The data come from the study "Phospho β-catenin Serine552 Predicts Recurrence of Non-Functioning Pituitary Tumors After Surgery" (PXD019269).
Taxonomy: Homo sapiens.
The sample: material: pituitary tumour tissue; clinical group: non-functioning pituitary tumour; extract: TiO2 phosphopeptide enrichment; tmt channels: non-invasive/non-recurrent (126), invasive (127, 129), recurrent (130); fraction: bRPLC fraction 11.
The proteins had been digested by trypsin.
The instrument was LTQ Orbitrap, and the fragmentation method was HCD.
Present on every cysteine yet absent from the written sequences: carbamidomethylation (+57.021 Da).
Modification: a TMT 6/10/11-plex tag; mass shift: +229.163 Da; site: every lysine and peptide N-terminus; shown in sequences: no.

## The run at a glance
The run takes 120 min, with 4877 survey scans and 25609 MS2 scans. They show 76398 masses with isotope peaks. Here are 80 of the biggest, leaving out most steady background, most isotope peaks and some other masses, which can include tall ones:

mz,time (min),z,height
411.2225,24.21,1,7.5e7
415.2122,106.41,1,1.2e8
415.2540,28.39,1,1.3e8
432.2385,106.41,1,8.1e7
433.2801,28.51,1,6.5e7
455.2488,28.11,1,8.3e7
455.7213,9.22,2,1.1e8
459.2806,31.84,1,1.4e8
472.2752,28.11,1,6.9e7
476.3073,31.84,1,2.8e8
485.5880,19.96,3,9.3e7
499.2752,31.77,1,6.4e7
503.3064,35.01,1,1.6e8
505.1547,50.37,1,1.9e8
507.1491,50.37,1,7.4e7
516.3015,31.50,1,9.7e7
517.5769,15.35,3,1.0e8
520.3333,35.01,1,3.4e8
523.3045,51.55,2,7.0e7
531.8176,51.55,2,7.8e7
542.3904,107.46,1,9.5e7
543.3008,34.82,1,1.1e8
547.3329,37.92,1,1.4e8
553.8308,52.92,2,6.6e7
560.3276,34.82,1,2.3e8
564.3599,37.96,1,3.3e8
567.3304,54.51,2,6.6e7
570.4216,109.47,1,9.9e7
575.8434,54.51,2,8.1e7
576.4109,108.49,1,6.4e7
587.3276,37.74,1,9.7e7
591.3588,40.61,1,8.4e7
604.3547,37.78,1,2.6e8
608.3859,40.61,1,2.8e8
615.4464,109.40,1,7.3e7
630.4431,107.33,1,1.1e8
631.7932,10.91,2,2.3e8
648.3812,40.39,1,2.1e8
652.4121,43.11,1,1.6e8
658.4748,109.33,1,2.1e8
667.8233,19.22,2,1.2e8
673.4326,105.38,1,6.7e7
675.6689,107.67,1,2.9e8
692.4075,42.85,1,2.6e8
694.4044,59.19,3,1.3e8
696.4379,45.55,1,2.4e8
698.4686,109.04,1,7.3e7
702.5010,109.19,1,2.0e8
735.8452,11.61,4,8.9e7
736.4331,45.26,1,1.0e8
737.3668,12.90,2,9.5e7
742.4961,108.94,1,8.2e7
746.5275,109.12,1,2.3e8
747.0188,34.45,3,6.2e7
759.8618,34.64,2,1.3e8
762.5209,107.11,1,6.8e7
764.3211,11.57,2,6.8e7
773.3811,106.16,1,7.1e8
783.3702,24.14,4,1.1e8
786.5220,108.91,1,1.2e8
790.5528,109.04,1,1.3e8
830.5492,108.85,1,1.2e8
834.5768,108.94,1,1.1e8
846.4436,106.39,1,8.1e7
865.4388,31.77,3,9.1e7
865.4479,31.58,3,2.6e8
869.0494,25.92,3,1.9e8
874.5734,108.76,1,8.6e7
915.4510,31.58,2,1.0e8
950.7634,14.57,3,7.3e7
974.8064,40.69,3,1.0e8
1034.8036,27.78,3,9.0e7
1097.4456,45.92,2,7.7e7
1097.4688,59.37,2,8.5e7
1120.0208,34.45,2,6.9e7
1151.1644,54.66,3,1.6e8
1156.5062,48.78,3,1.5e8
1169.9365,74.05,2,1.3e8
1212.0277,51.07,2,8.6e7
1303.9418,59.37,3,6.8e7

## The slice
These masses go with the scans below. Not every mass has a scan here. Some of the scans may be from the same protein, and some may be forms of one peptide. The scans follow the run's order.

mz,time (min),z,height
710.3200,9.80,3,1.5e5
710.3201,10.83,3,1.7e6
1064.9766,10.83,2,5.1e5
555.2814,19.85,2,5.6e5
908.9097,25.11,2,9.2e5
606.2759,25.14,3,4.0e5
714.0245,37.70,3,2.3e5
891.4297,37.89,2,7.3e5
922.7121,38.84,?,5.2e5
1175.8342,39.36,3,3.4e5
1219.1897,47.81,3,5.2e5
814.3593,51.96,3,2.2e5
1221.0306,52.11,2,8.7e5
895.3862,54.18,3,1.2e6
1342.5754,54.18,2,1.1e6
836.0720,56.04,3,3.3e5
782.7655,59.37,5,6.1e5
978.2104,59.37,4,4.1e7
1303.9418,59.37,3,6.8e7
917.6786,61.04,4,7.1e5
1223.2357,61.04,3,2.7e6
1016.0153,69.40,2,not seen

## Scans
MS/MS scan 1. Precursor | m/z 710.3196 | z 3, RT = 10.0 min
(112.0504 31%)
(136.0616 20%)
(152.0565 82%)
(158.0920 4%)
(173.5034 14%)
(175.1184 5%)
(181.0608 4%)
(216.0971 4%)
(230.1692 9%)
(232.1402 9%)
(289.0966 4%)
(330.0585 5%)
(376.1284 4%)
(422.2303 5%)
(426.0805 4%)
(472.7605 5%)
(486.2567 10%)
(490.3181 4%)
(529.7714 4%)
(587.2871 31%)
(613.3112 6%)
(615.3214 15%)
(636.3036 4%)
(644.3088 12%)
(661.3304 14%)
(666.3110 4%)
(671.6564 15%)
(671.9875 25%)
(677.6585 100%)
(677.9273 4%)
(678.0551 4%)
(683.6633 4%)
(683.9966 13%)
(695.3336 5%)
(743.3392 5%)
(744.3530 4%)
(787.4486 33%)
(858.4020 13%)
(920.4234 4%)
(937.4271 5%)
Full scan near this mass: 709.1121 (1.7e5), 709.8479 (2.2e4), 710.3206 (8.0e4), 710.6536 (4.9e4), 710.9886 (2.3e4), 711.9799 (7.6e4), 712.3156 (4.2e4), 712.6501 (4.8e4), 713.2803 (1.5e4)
Candidate: RPSGSEQSDNES[+79.9663]VQSGR (0.75); RPSGSEQSDNESVQS[+79.9663]GR (0.25)
Ion assignments (top candidate): 158.0920 [y(1)-17] | 175.1184 [y(1)] | 230.1692 [tag ion] | 232.1402 [y(2)] | 422.2303 [b(6)^2] | 486.2567 [b(7)^2] | 529.7714 [b(8)^2] | 587.2871 [b(9)^2] | 615.3214 [y(6)-98] | 644.3088 [b(10)^2] | 677.6585 [precursor-98^3] | 743.3392 [b(12)-98^2] | 858.4020 [y(8)-98]

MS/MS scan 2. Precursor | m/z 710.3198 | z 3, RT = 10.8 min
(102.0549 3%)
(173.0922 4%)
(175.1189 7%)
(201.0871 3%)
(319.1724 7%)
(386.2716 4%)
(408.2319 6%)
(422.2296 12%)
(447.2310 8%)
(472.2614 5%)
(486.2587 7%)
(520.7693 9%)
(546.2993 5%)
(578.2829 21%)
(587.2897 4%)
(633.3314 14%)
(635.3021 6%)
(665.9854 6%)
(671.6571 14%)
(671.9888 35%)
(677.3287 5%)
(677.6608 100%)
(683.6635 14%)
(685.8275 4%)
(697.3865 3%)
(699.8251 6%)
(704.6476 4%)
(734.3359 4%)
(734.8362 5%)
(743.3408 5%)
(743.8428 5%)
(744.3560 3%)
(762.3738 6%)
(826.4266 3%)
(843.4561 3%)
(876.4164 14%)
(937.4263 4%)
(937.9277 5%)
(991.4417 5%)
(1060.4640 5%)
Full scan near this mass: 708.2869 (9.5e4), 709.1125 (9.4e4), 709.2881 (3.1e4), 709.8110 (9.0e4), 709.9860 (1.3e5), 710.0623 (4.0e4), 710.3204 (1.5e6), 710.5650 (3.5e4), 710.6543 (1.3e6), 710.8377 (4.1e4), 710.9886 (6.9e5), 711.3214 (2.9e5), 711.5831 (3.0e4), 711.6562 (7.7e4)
Candidate: RPSGSEQS[+79.9663]DNESVQSGR (0.99)
Ion assignments: 102.0549 [E immonium] | 175.1189 [y(1)] | 319.1724 [y(3)] | 386.2716 [b(1)] | 422.2296 [b(6)^2] | 447.2310 [y(4)] | 486.2587 [b(7)^2] | 520.7693 [b(8)-98^2] | 546.2993 [y(5)] | 578.2829 [b(9)-98^2] | 633.3314 [y(6)] | 635.3021 [b(10)-98^2] | 677.6608 [precursor-98^3] | 697.3865 [b(5)-17] | 699.8251 [b(11)-98^2] | 704.6476 [precursor-17^3] | 743.3408 [b(12)-98^2] | 743.8428 [b(12)-98^2 13C] | 744.3560 [y(7)-18] | 762.3738 [y(7)] | 826.4266 [b(6)-17] | 843.4561 [b(6)] | 876.4164 [y(8)] | 991.4417 [y(9)] | 1060.4640 [y(10)-98]

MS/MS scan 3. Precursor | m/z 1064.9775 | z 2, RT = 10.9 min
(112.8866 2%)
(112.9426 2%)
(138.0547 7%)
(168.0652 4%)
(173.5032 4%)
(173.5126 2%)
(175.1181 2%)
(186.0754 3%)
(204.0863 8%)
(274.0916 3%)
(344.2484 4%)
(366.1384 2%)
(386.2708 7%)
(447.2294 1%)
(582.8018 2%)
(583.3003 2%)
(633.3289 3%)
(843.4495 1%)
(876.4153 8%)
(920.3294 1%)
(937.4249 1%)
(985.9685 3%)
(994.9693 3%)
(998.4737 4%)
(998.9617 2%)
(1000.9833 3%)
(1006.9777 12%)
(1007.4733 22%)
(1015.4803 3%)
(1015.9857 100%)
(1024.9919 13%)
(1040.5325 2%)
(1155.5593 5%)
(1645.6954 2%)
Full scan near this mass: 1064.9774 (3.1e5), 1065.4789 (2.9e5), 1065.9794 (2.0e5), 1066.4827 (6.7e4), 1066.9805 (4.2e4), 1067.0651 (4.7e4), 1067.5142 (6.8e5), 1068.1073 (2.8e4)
Same neutral mass as scan 2, in a different charge state and at about the same time. Recurring here: scan 2's b(1), b(6), y(1), y(4), y(6) and y(8).
Candidate: RPSGSEQS[+79.9663]DNESVQSGR (0.85)
Ion assignments: 175.1181 [y(1)] | 386.2708 [b(1)] | 447.2294 [y(4)] | 633.3289 [y(6)] | 843.4495 [b(6)] | 876.4153 [y(8)] | 1015.9857 [precursor-98^2] | 1040.5325 [b(8)-98] | 1155.5593 [b(9)-98] | 1645.6954 [y(16)-98]

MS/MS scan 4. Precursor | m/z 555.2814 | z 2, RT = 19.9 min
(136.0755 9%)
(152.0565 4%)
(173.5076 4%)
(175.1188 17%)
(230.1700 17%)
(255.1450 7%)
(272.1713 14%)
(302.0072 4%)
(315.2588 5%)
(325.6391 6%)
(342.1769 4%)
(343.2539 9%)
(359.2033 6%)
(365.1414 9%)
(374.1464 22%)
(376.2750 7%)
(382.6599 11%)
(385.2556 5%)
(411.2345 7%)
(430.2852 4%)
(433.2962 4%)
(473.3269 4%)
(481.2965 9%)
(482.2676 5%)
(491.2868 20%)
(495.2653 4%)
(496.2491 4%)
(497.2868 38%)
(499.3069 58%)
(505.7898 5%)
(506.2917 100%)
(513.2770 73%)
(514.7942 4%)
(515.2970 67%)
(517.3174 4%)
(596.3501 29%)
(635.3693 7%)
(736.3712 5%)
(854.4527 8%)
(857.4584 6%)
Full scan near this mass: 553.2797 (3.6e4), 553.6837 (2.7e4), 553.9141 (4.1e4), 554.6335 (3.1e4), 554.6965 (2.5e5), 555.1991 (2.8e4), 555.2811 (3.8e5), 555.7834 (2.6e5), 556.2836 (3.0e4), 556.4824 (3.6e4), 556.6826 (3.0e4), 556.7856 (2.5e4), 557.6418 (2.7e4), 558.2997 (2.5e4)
Candidate: LSS[+79.9663]PGPSR (0.85)
Ion assignments: 175.1188 [y(1)] | 230.1700 [tag ion] | 315.2588 [a(1)] | 342.1769 [y(3)-17] | 343.2539 [b(1)] | 359.2033 [y(3)] | 430.2852 [b(2)] | 495.2653 [y(5)-18] | 496.2491 [y(5)-17] | 499.3069 [b(3)-98] | 506.2917 [precursor-98^2] | 513.2770 [y(5)]

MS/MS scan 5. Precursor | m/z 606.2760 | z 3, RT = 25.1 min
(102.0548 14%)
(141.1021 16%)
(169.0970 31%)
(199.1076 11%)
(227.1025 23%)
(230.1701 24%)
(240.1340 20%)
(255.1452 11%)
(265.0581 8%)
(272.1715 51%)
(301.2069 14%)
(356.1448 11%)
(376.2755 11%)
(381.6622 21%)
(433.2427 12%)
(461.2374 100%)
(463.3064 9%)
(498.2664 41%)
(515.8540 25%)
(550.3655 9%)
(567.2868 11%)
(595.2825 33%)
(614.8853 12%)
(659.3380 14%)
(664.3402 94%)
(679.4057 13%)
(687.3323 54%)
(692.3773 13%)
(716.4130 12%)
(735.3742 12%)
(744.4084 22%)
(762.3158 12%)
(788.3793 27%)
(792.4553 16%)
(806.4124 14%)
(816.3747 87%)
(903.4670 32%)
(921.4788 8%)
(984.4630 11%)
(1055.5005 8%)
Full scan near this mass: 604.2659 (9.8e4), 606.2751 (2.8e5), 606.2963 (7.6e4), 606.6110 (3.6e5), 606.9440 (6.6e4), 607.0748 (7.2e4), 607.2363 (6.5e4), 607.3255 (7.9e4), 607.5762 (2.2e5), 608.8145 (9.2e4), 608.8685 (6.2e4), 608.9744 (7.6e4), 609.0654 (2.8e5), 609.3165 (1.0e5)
Candidate: ACPEEPAAPS[+79.9663]PEPR (0.99)
Ion assignments: 102.0548 [E immonium] | 141.1021 [PA-28 internal] | 169.0970 [PA internal] | 199.1076 [PE-28 internal] | 227.1025 [PE internal] | 230.1701 [tag ion] | 240.1340 [PAA internal] | 255.1452 [y(2)-17] | 265.0581 [PS[+79.9663] internal] | 272.1715 [y(2)] | 301.2069 [b(1)] | 356.1448 [PEE internal] | 381.6622 [y(6)^2] | 433.2427 [a(2)] | 461.2374 [b(2)] | 498.2664 [y(4)] | 567.2868 [y(5)-98] | 659.3380 [a(4)] | 664.3402 [y(6)-98] | 687.3323 [b(4)] | 735.3742 [y(7)-98] | 762.3158 [y(6)] | 788.3793 [a(5)] | 806.4124 [y(8)-98] | 816.3747 [b(5)] | 903.4670 [y(9)-98] | 984.4630 [b(7)] | 1055.5005 [b(8)]

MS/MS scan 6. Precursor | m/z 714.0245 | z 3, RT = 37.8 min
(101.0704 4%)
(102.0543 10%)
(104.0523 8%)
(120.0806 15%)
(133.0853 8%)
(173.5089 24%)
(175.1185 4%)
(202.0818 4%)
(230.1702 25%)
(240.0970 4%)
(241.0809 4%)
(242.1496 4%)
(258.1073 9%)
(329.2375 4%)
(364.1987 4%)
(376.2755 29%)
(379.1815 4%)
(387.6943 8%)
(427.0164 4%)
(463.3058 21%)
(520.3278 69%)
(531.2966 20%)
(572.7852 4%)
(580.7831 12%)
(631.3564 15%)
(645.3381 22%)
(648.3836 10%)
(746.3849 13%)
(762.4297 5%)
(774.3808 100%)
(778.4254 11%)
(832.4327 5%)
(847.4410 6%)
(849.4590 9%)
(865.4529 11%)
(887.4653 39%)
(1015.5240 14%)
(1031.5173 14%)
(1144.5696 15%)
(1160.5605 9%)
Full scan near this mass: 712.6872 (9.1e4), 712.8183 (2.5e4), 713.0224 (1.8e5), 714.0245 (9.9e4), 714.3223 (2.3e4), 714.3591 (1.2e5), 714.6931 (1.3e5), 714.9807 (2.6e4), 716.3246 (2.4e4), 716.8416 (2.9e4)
Candidate: VSDNELQEM[+15.9949]SNQGSK (0.99)
Ion assignments: 101.0704 [Q immonium] | 102.0543 [E immonium] | 104.0523 [M immonium] | 202.0818 [SN internal] | 230.1702 [tag ion] | 240.0970 [QE-18 internal] | 242.1496 [LQ internal] | 258.1073 [QE internal] | 329.2375 [b(1)] | 376.2755 [y(1)] | 463.3058 [y(2)] | 520.3278 [y(3)] | 531.2966 [b(3)] | 631.3564 [y(4)-17] | 645.3381 [b(4)] | 648.3836 [y(4)] | 746.3849 [a(5)] | 762.4297 [y(5)] | 774.3808 [b(5)] | 832.4327 [y(6)-17] | 849.4590 [y(6)] | 887.4653 [b(6)] | 1015.5240 [b(7)] | 1144.5696 [b(8)]

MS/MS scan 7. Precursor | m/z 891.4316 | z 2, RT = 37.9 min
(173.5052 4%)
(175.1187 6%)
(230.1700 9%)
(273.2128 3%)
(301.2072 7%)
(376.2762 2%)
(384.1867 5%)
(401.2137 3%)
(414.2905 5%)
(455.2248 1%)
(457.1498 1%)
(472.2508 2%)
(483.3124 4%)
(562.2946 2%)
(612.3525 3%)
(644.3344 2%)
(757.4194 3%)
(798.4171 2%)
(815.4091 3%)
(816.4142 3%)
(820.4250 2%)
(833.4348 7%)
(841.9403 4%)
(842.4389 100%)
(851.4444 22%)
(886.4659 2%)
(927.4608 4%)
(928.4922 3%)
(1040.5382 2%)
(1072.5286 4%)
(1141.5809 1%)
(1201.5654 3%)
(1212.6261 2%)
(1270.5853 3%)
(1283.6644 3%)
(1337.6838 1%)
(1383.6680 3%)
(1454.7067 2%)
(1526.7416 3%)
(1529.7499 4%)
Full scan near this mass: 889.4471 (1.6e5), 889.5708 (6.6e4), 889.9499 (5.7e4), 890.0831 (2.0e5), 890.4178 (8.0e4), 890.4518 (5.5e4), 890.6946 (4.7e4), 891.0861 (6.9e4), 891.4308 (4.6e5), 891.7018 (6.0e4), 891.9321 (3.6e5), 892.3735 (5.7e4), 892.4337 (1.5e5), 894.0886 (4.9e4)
Candidate: ALS[+79.9663]EGEEITAAPER (0.99)
Ion assignments: 175.1187 [y(1)] | 230.1700 [tag ion] | 273.2128 [a(1)] | 301.2072 [b(1)] | 384.1867 [y(3)-17] | 401.2137 [y(3)] | 414.2905 [b(2)] | 455.2248 [y(4)-17] | 472.2508 [y(4)] | 483.3124 [b(3)-98] | 612.3525 [b(4)-98] | 644.3344 [y(6)] | 757.4194 [y(7)] | 798.4171 [b(6)-98] | 842.4389 [precursor-98^2] | 886.4659 [y(8)] | 927.4608 [b(7)-98] | 1040.5382 [b(8)-98] | 1072.5286 [y(10)] | 1201.5654 [y(11)] | 1212.6261 [b(10)-98] | 1270.5853 [y(12)-98] | 1283.6644 [b(11)-98] | 1383.6680 [y(13)-98]

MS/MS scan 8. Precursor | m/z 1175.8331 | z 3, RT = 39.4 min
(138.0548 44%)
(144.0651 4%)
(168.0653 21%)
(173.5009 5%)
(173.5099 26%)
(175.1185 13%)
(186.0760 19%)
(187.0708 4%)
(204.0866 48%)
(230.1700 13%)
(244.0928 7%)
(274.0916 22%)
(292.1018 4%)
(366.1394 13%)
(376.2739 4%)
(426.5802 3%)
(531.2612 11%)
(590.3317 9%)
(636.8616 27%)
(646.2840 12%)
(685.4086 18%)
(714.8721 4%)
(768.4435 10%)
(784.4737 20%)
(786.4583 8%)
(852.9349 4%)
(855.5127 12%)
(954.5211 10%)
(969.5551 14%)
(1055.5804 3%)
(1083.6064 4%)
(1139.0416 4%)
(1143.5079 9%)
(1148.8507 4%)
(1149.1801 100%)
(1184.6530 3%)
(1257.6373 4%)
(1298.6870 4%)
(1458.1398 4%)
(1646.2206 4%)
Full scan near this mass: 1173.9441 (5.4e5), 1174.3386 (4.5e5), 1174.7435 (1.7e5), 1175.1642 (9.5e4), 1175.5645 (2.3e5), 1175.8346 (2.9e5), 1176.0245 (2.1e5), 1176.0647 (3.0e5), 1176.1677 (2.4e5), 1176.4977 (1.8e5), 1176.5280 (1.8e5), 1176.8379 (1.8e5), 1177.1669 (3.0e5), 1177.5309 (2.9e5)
Candidate: GEDDY[+79.9663]NMDENEAESETDKQAALAGNDR (0.60)
Ion assignments: 175.1185 [y(1)] | 230.1700 [tag ion] | 531.2612 [b(3)] | 636.8616 [y(10)^2] | 646.2840 [b(4)] | 852.9349 [y(14)^2] | 1139.0416 [y(19)^2]

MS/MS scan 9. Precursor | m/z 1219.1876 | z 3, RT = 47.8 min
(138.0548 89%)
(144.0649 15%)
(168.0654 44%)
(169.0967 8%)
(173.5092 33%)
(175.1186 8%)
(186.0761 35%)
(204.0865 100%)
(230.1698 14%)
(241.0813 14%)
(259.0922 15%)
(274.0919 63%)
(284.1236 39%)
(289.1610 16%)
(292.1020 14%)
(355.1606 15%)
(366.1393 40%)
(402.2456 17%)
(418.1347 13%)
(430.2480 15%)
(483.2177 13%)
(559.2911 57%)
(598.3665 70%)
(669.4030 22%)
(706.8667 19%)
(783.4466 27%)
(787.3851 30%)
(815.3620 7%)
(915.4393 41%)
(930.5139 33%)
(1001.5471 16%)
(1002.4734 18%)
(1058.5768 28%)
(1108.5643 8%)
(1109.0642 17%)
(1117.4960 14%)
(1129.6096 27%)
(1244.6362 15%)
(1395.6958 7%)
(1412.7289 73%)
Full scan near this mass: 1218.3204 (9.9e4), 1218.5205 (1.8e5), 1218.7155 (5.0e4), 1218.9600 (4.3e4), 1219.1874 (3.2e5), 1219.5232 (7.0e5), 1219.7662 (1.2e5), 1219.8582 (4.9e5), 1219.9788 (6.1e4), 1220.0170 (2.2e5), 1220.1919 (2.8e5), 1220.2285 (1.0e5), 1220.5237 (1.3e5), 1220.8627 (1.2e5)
Candidate: AEEPMQSDS[+79.9663]EDGEEEEAAPADAGAFNAPVINR (0.99)
Ion assignments: 169.0967 [AP internal] | 175.1186 [y(1)] | 230.1698 [tag ion] | 241.0813 [EE-18 internal] | 259.0922 [EE internal] | 284.1236 [PAD internal] | 289.1610 [y(2)] | 355.1606 [APAD internal] | 402.2456 [y(3)] | 430.2480 [b(2)] | 483.2177 [PADAGA internal] | 559.2911 [b(3)] | 598.3665 [y(5)] | 669.4030 [y(6)] | 706.8667 [y(14)^2] | 783.4466 [y(7)] | 787.3851 [b(5)] | 915.4393 [b(6)] | 930.5139 [y(8)] | 1001.5471 [y(9)] | 1002.4734 [b(7)] | 1058.5768 [y(10)] | 1117.4960 [b(8)] | 1129.6096 [y(11)] | 1244.6362 [y(12)] | 1395.6958 [y(14)-17] | 1412.7289 [y(14)]

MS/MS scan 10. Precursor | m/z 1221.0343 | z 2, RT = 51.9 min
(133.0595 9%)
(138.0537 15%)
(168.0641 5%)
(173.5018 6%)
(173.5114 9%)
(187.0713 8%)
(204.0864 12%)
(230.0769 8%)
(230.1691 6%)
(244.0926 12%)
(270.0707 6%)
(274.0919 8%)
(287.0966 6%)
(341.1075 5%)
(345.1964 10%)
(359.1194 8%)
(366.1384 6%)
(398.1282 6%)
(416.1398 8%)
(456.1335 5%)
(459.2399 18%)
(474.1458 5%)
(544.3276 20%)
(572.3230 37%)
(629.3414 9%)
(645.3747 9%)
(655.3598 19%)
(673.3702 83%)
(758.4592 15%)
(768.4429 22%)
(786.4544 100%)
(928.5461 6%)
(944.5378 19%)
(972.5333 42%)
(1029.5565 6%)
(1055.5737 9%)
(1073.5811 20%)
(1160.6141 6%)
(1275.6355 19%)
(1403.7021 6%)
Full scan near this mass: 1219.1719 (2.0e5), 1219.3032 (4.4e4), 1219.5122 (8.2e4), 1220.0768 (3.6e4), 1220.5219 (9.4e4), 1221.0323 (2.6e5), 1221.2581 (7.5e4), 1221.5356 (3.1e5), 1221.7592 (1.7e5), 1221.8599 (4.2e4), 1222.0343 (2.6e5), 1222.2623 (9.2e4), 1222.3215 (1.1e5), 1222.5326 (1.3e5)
Candidate: DNLTLWTSDSAGEECDAAEGA (0.90)
Ion assignments: 187.0713 [GE internal] | 230.1691 [tag ion] | 345.1964 [b(1)] | 459.2399 [b(2)] | 544.3276 [a(3)] | 572.3230 [b(3)] | 645.3747 [a(4)] | 655.3598 [b(4)-18] | 673.3702 [b(4)] | 758.4592 [a(5)] | 768.4429 [b(5)-18] | 786.4544 [b(5)] | 944.5378 [a(6)] | 972.5333 [b(6)] | 1055.5737 [b(7)-18] | 1073.5811 [b(7)] | 1160.6141 [b(8)] | 1275.6355 [b(9)]

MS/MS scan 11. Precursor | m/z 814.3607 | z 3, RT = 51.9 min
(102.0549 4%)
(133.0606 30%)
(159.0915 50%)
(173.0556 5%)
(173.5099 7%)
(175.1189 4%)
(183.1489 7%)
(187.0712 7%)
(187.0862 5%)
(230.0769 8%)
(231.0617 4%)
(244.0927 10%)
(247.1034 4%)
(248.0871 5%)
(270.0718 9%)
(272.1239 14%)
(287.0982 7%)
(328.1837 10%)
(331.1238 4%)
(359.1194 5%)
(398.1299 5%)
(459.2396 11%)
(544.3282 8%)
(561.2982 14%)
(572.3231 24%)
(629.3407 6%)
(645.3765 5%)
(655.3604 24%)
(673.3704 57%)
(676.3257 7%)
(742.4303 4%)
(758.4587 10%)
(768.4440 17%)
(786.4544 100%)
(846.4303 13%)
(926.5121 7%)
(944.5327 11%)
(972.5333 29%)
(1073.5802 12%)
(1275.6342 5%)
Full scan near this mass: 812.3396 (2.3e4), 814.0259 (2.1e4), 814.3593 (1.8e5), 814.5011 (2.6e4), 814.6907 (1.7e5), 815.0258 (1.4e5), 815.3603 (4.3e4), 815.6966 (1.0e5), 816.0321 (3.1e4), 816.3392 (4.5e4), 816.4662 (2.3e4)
The same neutral mass as scan 10, in a different charge state and at about the same time. Shared peaks include scan 10's b(2), b(3), b(4), b(5), b(6), b(7) and b(9).
Candidate: DNLTLWTSDSAGEECDAAEGA (0.90)
Ion assignments: 102.0549 [E immonium] | 159.0915 [W immonium] | 187.0712 [GE internal] | 272.1239 [AAE internal] | 331.1238 [DSAG internal] | 459.2396 [b(2)] | 544.3282 [a(3)] | 572.3231 [b(3)] | 645.3765 [a(4)] | 655.3604 [b(4)-18] | 673.3704 [b(4)] | 758.4587 [a(5)] | 768.4440 [b(5)-18] | 786.4544 [b(5)] | 944.5327 [a(6)] | 972.5333 [b(6)] | 1073.5802 [b(7)] | 1275.6342 [b(9)]

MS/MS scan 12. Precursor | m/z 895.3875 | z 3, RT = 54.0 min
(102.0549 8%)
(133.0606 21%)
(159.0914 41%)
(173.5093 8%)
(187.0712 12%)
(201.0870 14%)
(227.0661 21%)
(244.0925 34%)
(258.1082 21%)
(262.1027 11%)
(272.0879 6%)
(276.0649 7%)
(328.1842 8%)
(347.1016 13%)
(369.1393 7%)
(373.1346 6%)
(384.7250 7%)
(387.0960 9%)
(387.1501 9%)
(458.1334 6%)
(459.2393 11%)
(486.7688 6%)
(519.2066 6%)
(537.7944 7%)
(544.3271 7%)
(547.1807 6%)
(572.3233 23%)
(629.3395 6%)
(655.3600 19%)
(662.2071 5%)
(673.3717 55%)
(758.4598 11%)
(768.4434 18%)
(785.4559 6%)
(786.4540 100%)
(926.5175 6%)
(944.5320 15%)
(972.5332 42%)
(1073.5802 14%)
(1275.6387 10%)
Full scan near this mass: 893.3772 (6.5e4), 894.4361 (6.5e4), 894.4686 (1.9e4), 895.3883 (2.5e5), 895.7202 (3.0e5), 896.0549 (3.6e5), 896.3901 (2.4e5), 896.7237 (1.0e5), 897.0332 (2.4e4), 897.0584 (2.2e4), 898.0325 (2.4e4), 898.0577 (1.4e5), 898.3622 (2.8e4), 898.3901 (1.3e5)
Against scan 11, the neutral mass is about 243.08 Da heavier. The peaks in common include that scan's b(2), b(3), b(4), b(5), b(6), b(7) and b(9).
Candidate: DNLTLWTSDSAGEECDAAEGAEN (0.90)
Ion assignments: 102.0549 [E immonium] | 133.0606 [y(1)] | 159.0914 [W immonium] | 187.0712 [GE internal] | 201.0870 [AE internal] | 244.0925 [y(2)-18] | 258.1082 [AGE internal] | 262.1027 [y(2)] | 276.0649 [CD internal] | 347.1016 [CDA internal] | 373.1346 [y(4)-17] | 387.1501 [AGEE internal] | 459.2393 [b(2)] | 519.2066 [y(5)] | 544.3271 [a(3)] | 572.3233 [b(3)] | 655.3600 [b(4)-18] | 673.3717 [b(4)] | 758.4598 [a(5)] | 768.4434 [b(5)-18] | 786.4540 [b(5)] | 944.5320 [a(6)] | 972.5332 [b(6)] | 1073.5802 [b(7)] | 1275.6387 [b(9)]

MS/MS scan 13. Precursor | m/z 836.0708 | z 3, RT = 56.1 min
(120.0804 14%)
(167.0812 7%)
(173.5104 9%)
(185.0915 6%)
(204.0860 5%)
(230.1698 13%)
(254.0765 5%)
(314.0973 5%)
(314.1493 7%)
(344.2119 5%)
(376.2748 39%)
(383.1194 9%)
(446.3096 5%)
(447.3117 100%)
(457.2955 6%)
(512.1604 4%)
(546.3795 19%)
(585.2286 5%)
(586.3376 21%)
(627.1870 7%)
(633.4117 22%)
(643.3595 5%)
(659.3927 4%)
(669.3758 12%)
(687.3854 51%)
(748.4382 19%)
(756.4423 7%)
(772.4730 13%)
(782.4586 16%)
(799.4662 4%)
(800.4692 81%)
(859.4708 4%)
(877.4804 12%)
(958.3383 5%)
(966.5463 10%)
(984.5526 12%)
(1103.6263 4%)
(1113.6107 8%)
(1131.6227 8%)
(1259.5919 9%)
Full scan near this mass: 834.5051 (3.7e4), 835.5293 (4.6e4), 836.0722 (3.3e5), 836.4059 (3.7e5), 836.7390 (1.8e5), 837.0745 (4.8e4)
Candidate: NLETLPSFSS[+79.9663]DEEDSVAK (0.60); NLETLPSFS[+79.9663]SDEEDSVAK (0.35)
Ion assignments (top candidate): 120.0804 [F immonium] | 167.0812 [PS-18 internal] | 185.0915 [PS internal] | 230.1698 [tag ion] | 344.2119 [b(1)] | 376.2748 [y(1)] | 447.3117 [y(2)] | 457.2955 [b(2)] | 546.3795 [y(3)] | 586.3376 [b(3)] | 633.4117 [y(4)] | 659.3927 [a(4)] | 669.3758 [b(4)-18] | 687.3854 [b(4)] | 748.4382 [y(5)] | 772.4730 [a(5)] | 782.4586 [b(5)-18] | 800.4692 [b(5)] | 859.4708 [y(6)-18] | 877.4804 [y(6)] | 966.5463 [b(7)-18] | 984.5526 [b(7)] | 1103.6263 [a(8)] | 1113.6107 [b(8)-18] | 1131.6227 [b(8)]

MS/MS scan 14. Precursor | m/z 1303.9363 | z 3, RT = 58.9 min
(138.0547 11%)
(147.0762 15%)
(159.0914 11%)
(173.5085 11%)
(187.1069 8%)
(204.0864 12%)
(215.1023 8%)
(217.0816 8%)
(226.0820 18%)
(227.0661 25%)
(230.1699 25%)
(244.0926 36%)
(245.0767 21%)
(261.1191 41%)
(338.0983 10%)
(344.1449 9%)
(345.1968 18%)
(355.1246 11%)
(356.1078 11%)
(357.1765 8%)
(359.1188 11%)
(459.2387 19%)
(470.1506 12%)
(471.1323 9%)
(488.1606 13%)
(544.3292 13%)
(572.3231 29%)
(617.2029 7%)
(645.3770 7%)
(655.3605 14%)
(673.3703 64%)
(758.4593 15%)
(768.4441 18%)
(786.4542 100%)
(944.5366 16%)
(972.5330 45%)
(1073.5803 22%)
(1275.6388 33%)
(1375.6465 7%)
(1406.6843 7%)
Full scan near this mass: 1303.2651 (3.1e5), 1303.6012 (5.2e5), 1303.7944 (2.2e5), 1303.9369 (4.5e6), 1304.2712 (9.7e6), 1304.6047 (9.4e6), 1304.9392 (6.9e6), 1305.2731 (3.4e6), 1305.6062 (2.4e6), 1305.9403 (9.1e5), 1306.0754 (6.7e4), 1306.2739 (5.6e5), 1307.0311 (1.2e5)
Candidate: DNLTLWTSDMQGDGEEQNKEALQDVEDENQ (0.90)
Ion assignments: 147.0762 [y(1)] | 159.0914 [W immonium] | 187.1069 [DV-28 internal] | 215.1023 [DV internal] | 217.0816 [ED-28 internal] | 227.0661 [ED-18 internal] | 230.1699 [tag ion] | 244.0926 [y(2)-17] | 245.0767 [ED internal] | 261.1191 [y(2)] | 344.1449 [DVE internal] | 345.1968 [b(1)] | 357.1765 [LQD internal] | 359.1188 [DEN internal] | 459.2387 [b(2)] | 488.1606 [y(4)-17] | 544.3292 [a(3)] | 572.3231 [b(3)] | 617.2029 [y(5)-17] | 645.3770 [a(4)] | 655.3605 [b(4)-18] | 673.3703 [b(4)] | 758.4593 [a(5)] | 768.4441 [b(5)-18] | 786.4542 [b(5)] | 944.5366 [a(6)] | 972.5330 [b(6)] | 1073.5803 [b(7)] | 1275.6388 [b(9)] | 1375.6465 [b(20)^2] | 1406.6843 [b(10)]

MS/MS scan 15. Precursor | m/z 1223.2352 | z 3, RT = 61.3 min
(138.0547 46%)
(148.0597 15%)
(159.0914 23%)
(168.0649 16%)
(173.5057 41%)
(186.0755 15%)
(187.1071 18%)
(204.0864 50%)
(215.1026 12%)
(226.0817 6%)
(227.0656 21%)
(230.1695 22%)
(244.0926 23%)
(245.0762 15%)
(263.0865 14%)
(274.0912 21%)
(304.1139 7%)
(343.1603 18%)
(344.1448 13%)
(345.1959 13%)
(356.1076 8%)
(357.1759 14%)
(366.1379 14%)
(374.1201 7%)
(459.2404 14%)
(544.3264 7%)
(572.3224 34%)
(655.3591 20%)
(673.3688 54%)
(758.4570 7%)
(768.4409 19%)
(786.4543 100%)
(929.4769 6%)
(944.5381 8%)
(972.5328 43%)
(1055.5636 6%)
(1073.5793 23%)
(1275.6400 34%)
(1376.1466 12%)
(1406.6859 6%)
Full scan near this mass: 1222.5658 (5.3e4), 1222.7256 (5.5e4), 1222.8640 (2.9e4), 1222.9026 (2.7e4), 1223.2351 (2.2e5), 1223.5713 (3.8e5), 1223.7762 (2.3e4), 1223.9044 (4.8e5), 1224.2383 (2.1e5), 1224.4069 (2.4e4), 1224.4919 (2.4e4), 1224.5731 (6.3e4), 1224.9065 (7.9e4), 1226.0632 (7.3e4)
Against scan 14, this peptide measures about 242.10 Da lighter. Shared peaks include scan 14's b(2), b(3), b(4), b(5), b(6), b(7), b(9) and b(10).
Candidate: DNLTLWTSDMQGDGEEQNKEALQDVEDE (0.90)
Ion assignments: 148.0597 [y(1)] | 159.0914 [W immonium] | 187.1071 [DV-28 internal] | 215.1026 [DV internal] | 230.1695 [tag ion] | 244.0926 [QD internal] | 245.0762 [y(2)-18] | 263.0865 [y(2)] | 304.1139 [TSD internal] | 343.1603 [QDV internal] | 344.1448 [DVE internal] | 345.1959 [b(1)] | 357.1759 [LQD internal] | 374.1201 [y(3)-18] | 459.2404 [b(2)] | 544.3264 [a(3)] | 572.3224 [b(3)] | 655.3591 [b(4)-18] | 673.3688 [b(4)] | 758.4570 [a(5)] | 768.4409 [b(5)-18] | 786.4543 [b(5)] | 944.5381 [a(6)] | 972.5328 [b(6)] | 1055.5636 [b(7)-18] | 1073.5793 [b(7)] | 1275.6400 [b(9)] | 1406.6859 [b(10)]

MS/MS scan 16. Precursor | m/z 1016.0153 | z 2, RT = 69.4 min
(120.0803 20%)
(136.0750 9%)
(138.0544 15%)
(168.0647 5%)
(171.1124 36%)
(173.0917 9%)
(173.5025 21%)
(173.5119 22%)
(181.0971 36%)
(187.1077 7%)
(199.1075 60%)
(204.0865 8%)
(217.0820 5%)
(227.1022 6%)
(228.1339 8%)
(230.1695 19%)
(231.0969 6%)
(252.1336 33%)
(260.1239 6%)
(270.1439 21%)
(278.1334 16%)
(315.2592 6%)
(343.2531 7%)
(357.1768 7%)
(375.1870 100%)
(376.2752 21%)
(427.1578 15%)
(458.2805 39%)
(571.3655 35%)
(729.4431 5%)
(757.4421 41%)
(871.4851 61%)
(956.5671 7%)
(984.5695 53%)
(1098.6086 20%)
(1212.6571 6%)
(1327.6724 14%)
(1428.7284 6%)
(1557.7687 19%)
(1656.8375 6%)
Candidate: LDLWNLNNDTEVPTAS (0.99)
Ion assignments: 171.1124 [PT-28 internal] | 173.0917 [TA internal] | 181.0971 [PT-18 internal] | 199.1075 [PT internal] | 217.0820 [DT internal] | 228.1339 [NL internal] | 230.1695 [tag ion] | 231.0969 [TE internal] | 252.1336 [PTA-18 internal] | 260.1239 [y(3)-18] | 270.1439 [PTA internal] | 278.1334 [y(3)] | 315.2592 [a(1)] | 343.2531 [b(1)] | 357.1768 [y(4)-18] | 375.1870 [y(4)] | 458.2805 [b(2)] | 571.3655 [b(3)] | 729.4431 [a(4)] | 757.4421 [b(4)] | 871.4851 [b(5)] | 956.5671 [a(6)] | 984.5695 [b(6)] | 1098.6086 [b(7)] | 1212.6571 [b(8)] | 1327.6724 [b(9)] | 1428.7284 [b(10)] | 1557.7687 [b(11)] | 1656.8375 [b(12)]

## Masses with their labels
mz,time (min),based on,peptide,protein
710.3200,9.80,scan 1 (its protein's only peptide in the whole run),RPSGSEQSDNES[+79.9663]VQSGR (site uncertain),CTR9 (rests on one peptide)
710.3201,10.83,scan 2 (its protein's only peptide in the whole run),RPSGSEQS[+79.9663]DNESVQSGR,CTR9 (rests on one peptide)
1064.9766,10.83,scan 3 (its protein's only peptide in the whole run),RPSGSEQS[+79.9663]DNESVQSGR,CTR9 (rests on one peptide)
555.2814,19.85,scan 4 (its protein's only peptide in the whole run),LSS[+79.9663]PGPSR,TXNRD3 (rests on one peptide)
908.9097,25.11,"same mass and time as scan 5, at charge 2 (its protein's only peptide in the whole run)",ACPEEPAAPS[+79.9663]PEPR,KBTBD11 (rests on one peptide)
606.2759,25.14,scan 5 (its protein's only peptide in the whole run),ACPEEPAAPS[+79.9663]PEPR,KBTBD11 (rests on one peptide)
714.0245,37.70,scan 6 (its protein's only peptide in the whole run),VSDNELQEM[+15.9949]SNQGSK,CLU (rests on one peptide)
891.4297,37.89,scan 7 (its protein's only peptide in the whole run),ALS[+79.9663]EGEEITAAPER,CFAP410 (rests on one peptide)
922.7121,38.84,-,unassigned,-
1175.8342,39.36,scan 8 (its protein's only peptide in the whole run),GEDDY[+79.9663]NMDENEAESETDKQAALAGNDR (uncertain),"GOLM1, if the peptide is right (rests on one peptide)"
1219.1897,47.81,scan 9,AEEPMQSDS[+79.9663]EDGEEEEAAPADAGAFNAPVINR,PRKAR2B
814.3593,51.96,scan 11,DNLTLWTSDSAGEECDAAEGA,YWHAQ
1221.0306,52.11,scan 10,DNLTLWTSDSAGEECDAAEGA,YWHAQ
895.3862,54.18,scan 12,DNLTLWTSDSAGEECDAAEGAEN,YWHAQ
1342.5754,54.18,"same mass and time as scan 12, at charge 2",DNLTLWTSDSAGEECDAAEGAEN,YWHAQ
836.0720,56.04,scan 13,NLETLPSFSS[+79.9663]DEEDSVAK (site uncertain),PRR12
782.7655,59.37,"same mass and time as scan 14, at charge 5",DNLTLWTSDMQGDGEEQNKEALQDVEDENQ,YWHAE
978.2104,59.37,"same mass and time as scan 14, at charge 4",DNLTLWTSDMQGDGEEQNKEALQDVEDENQ,YWHAE
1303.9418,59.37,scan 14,DNLTLWTSDMQGDGEEQNKEALQDVEDENQ,YWHAE
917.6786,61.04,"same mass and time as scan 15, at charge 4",DNLTLWTSDMQGDGEEQNKEALQDVEDE,YWHAE
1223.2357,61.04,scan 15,DNLTLWTSDMQGDGEEQNKEALQDVEDE,YWHAE
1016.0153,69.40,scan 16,LDLWNLNNDTEVPTAS,DYNC1I2 (or a close relative)

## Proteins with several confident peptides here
- Scans 10, 11 and 12: 2 peptides of 14-3-3 protein theta (YWHAQ, P27348). These scans cover residues 223-245 of its 245 residues.
- Scans 14 and 15: 2 peptides of 14-3-3 protein epsilon (YWHAE, P62258). These scans cover residues 226-255 of its 255 residues.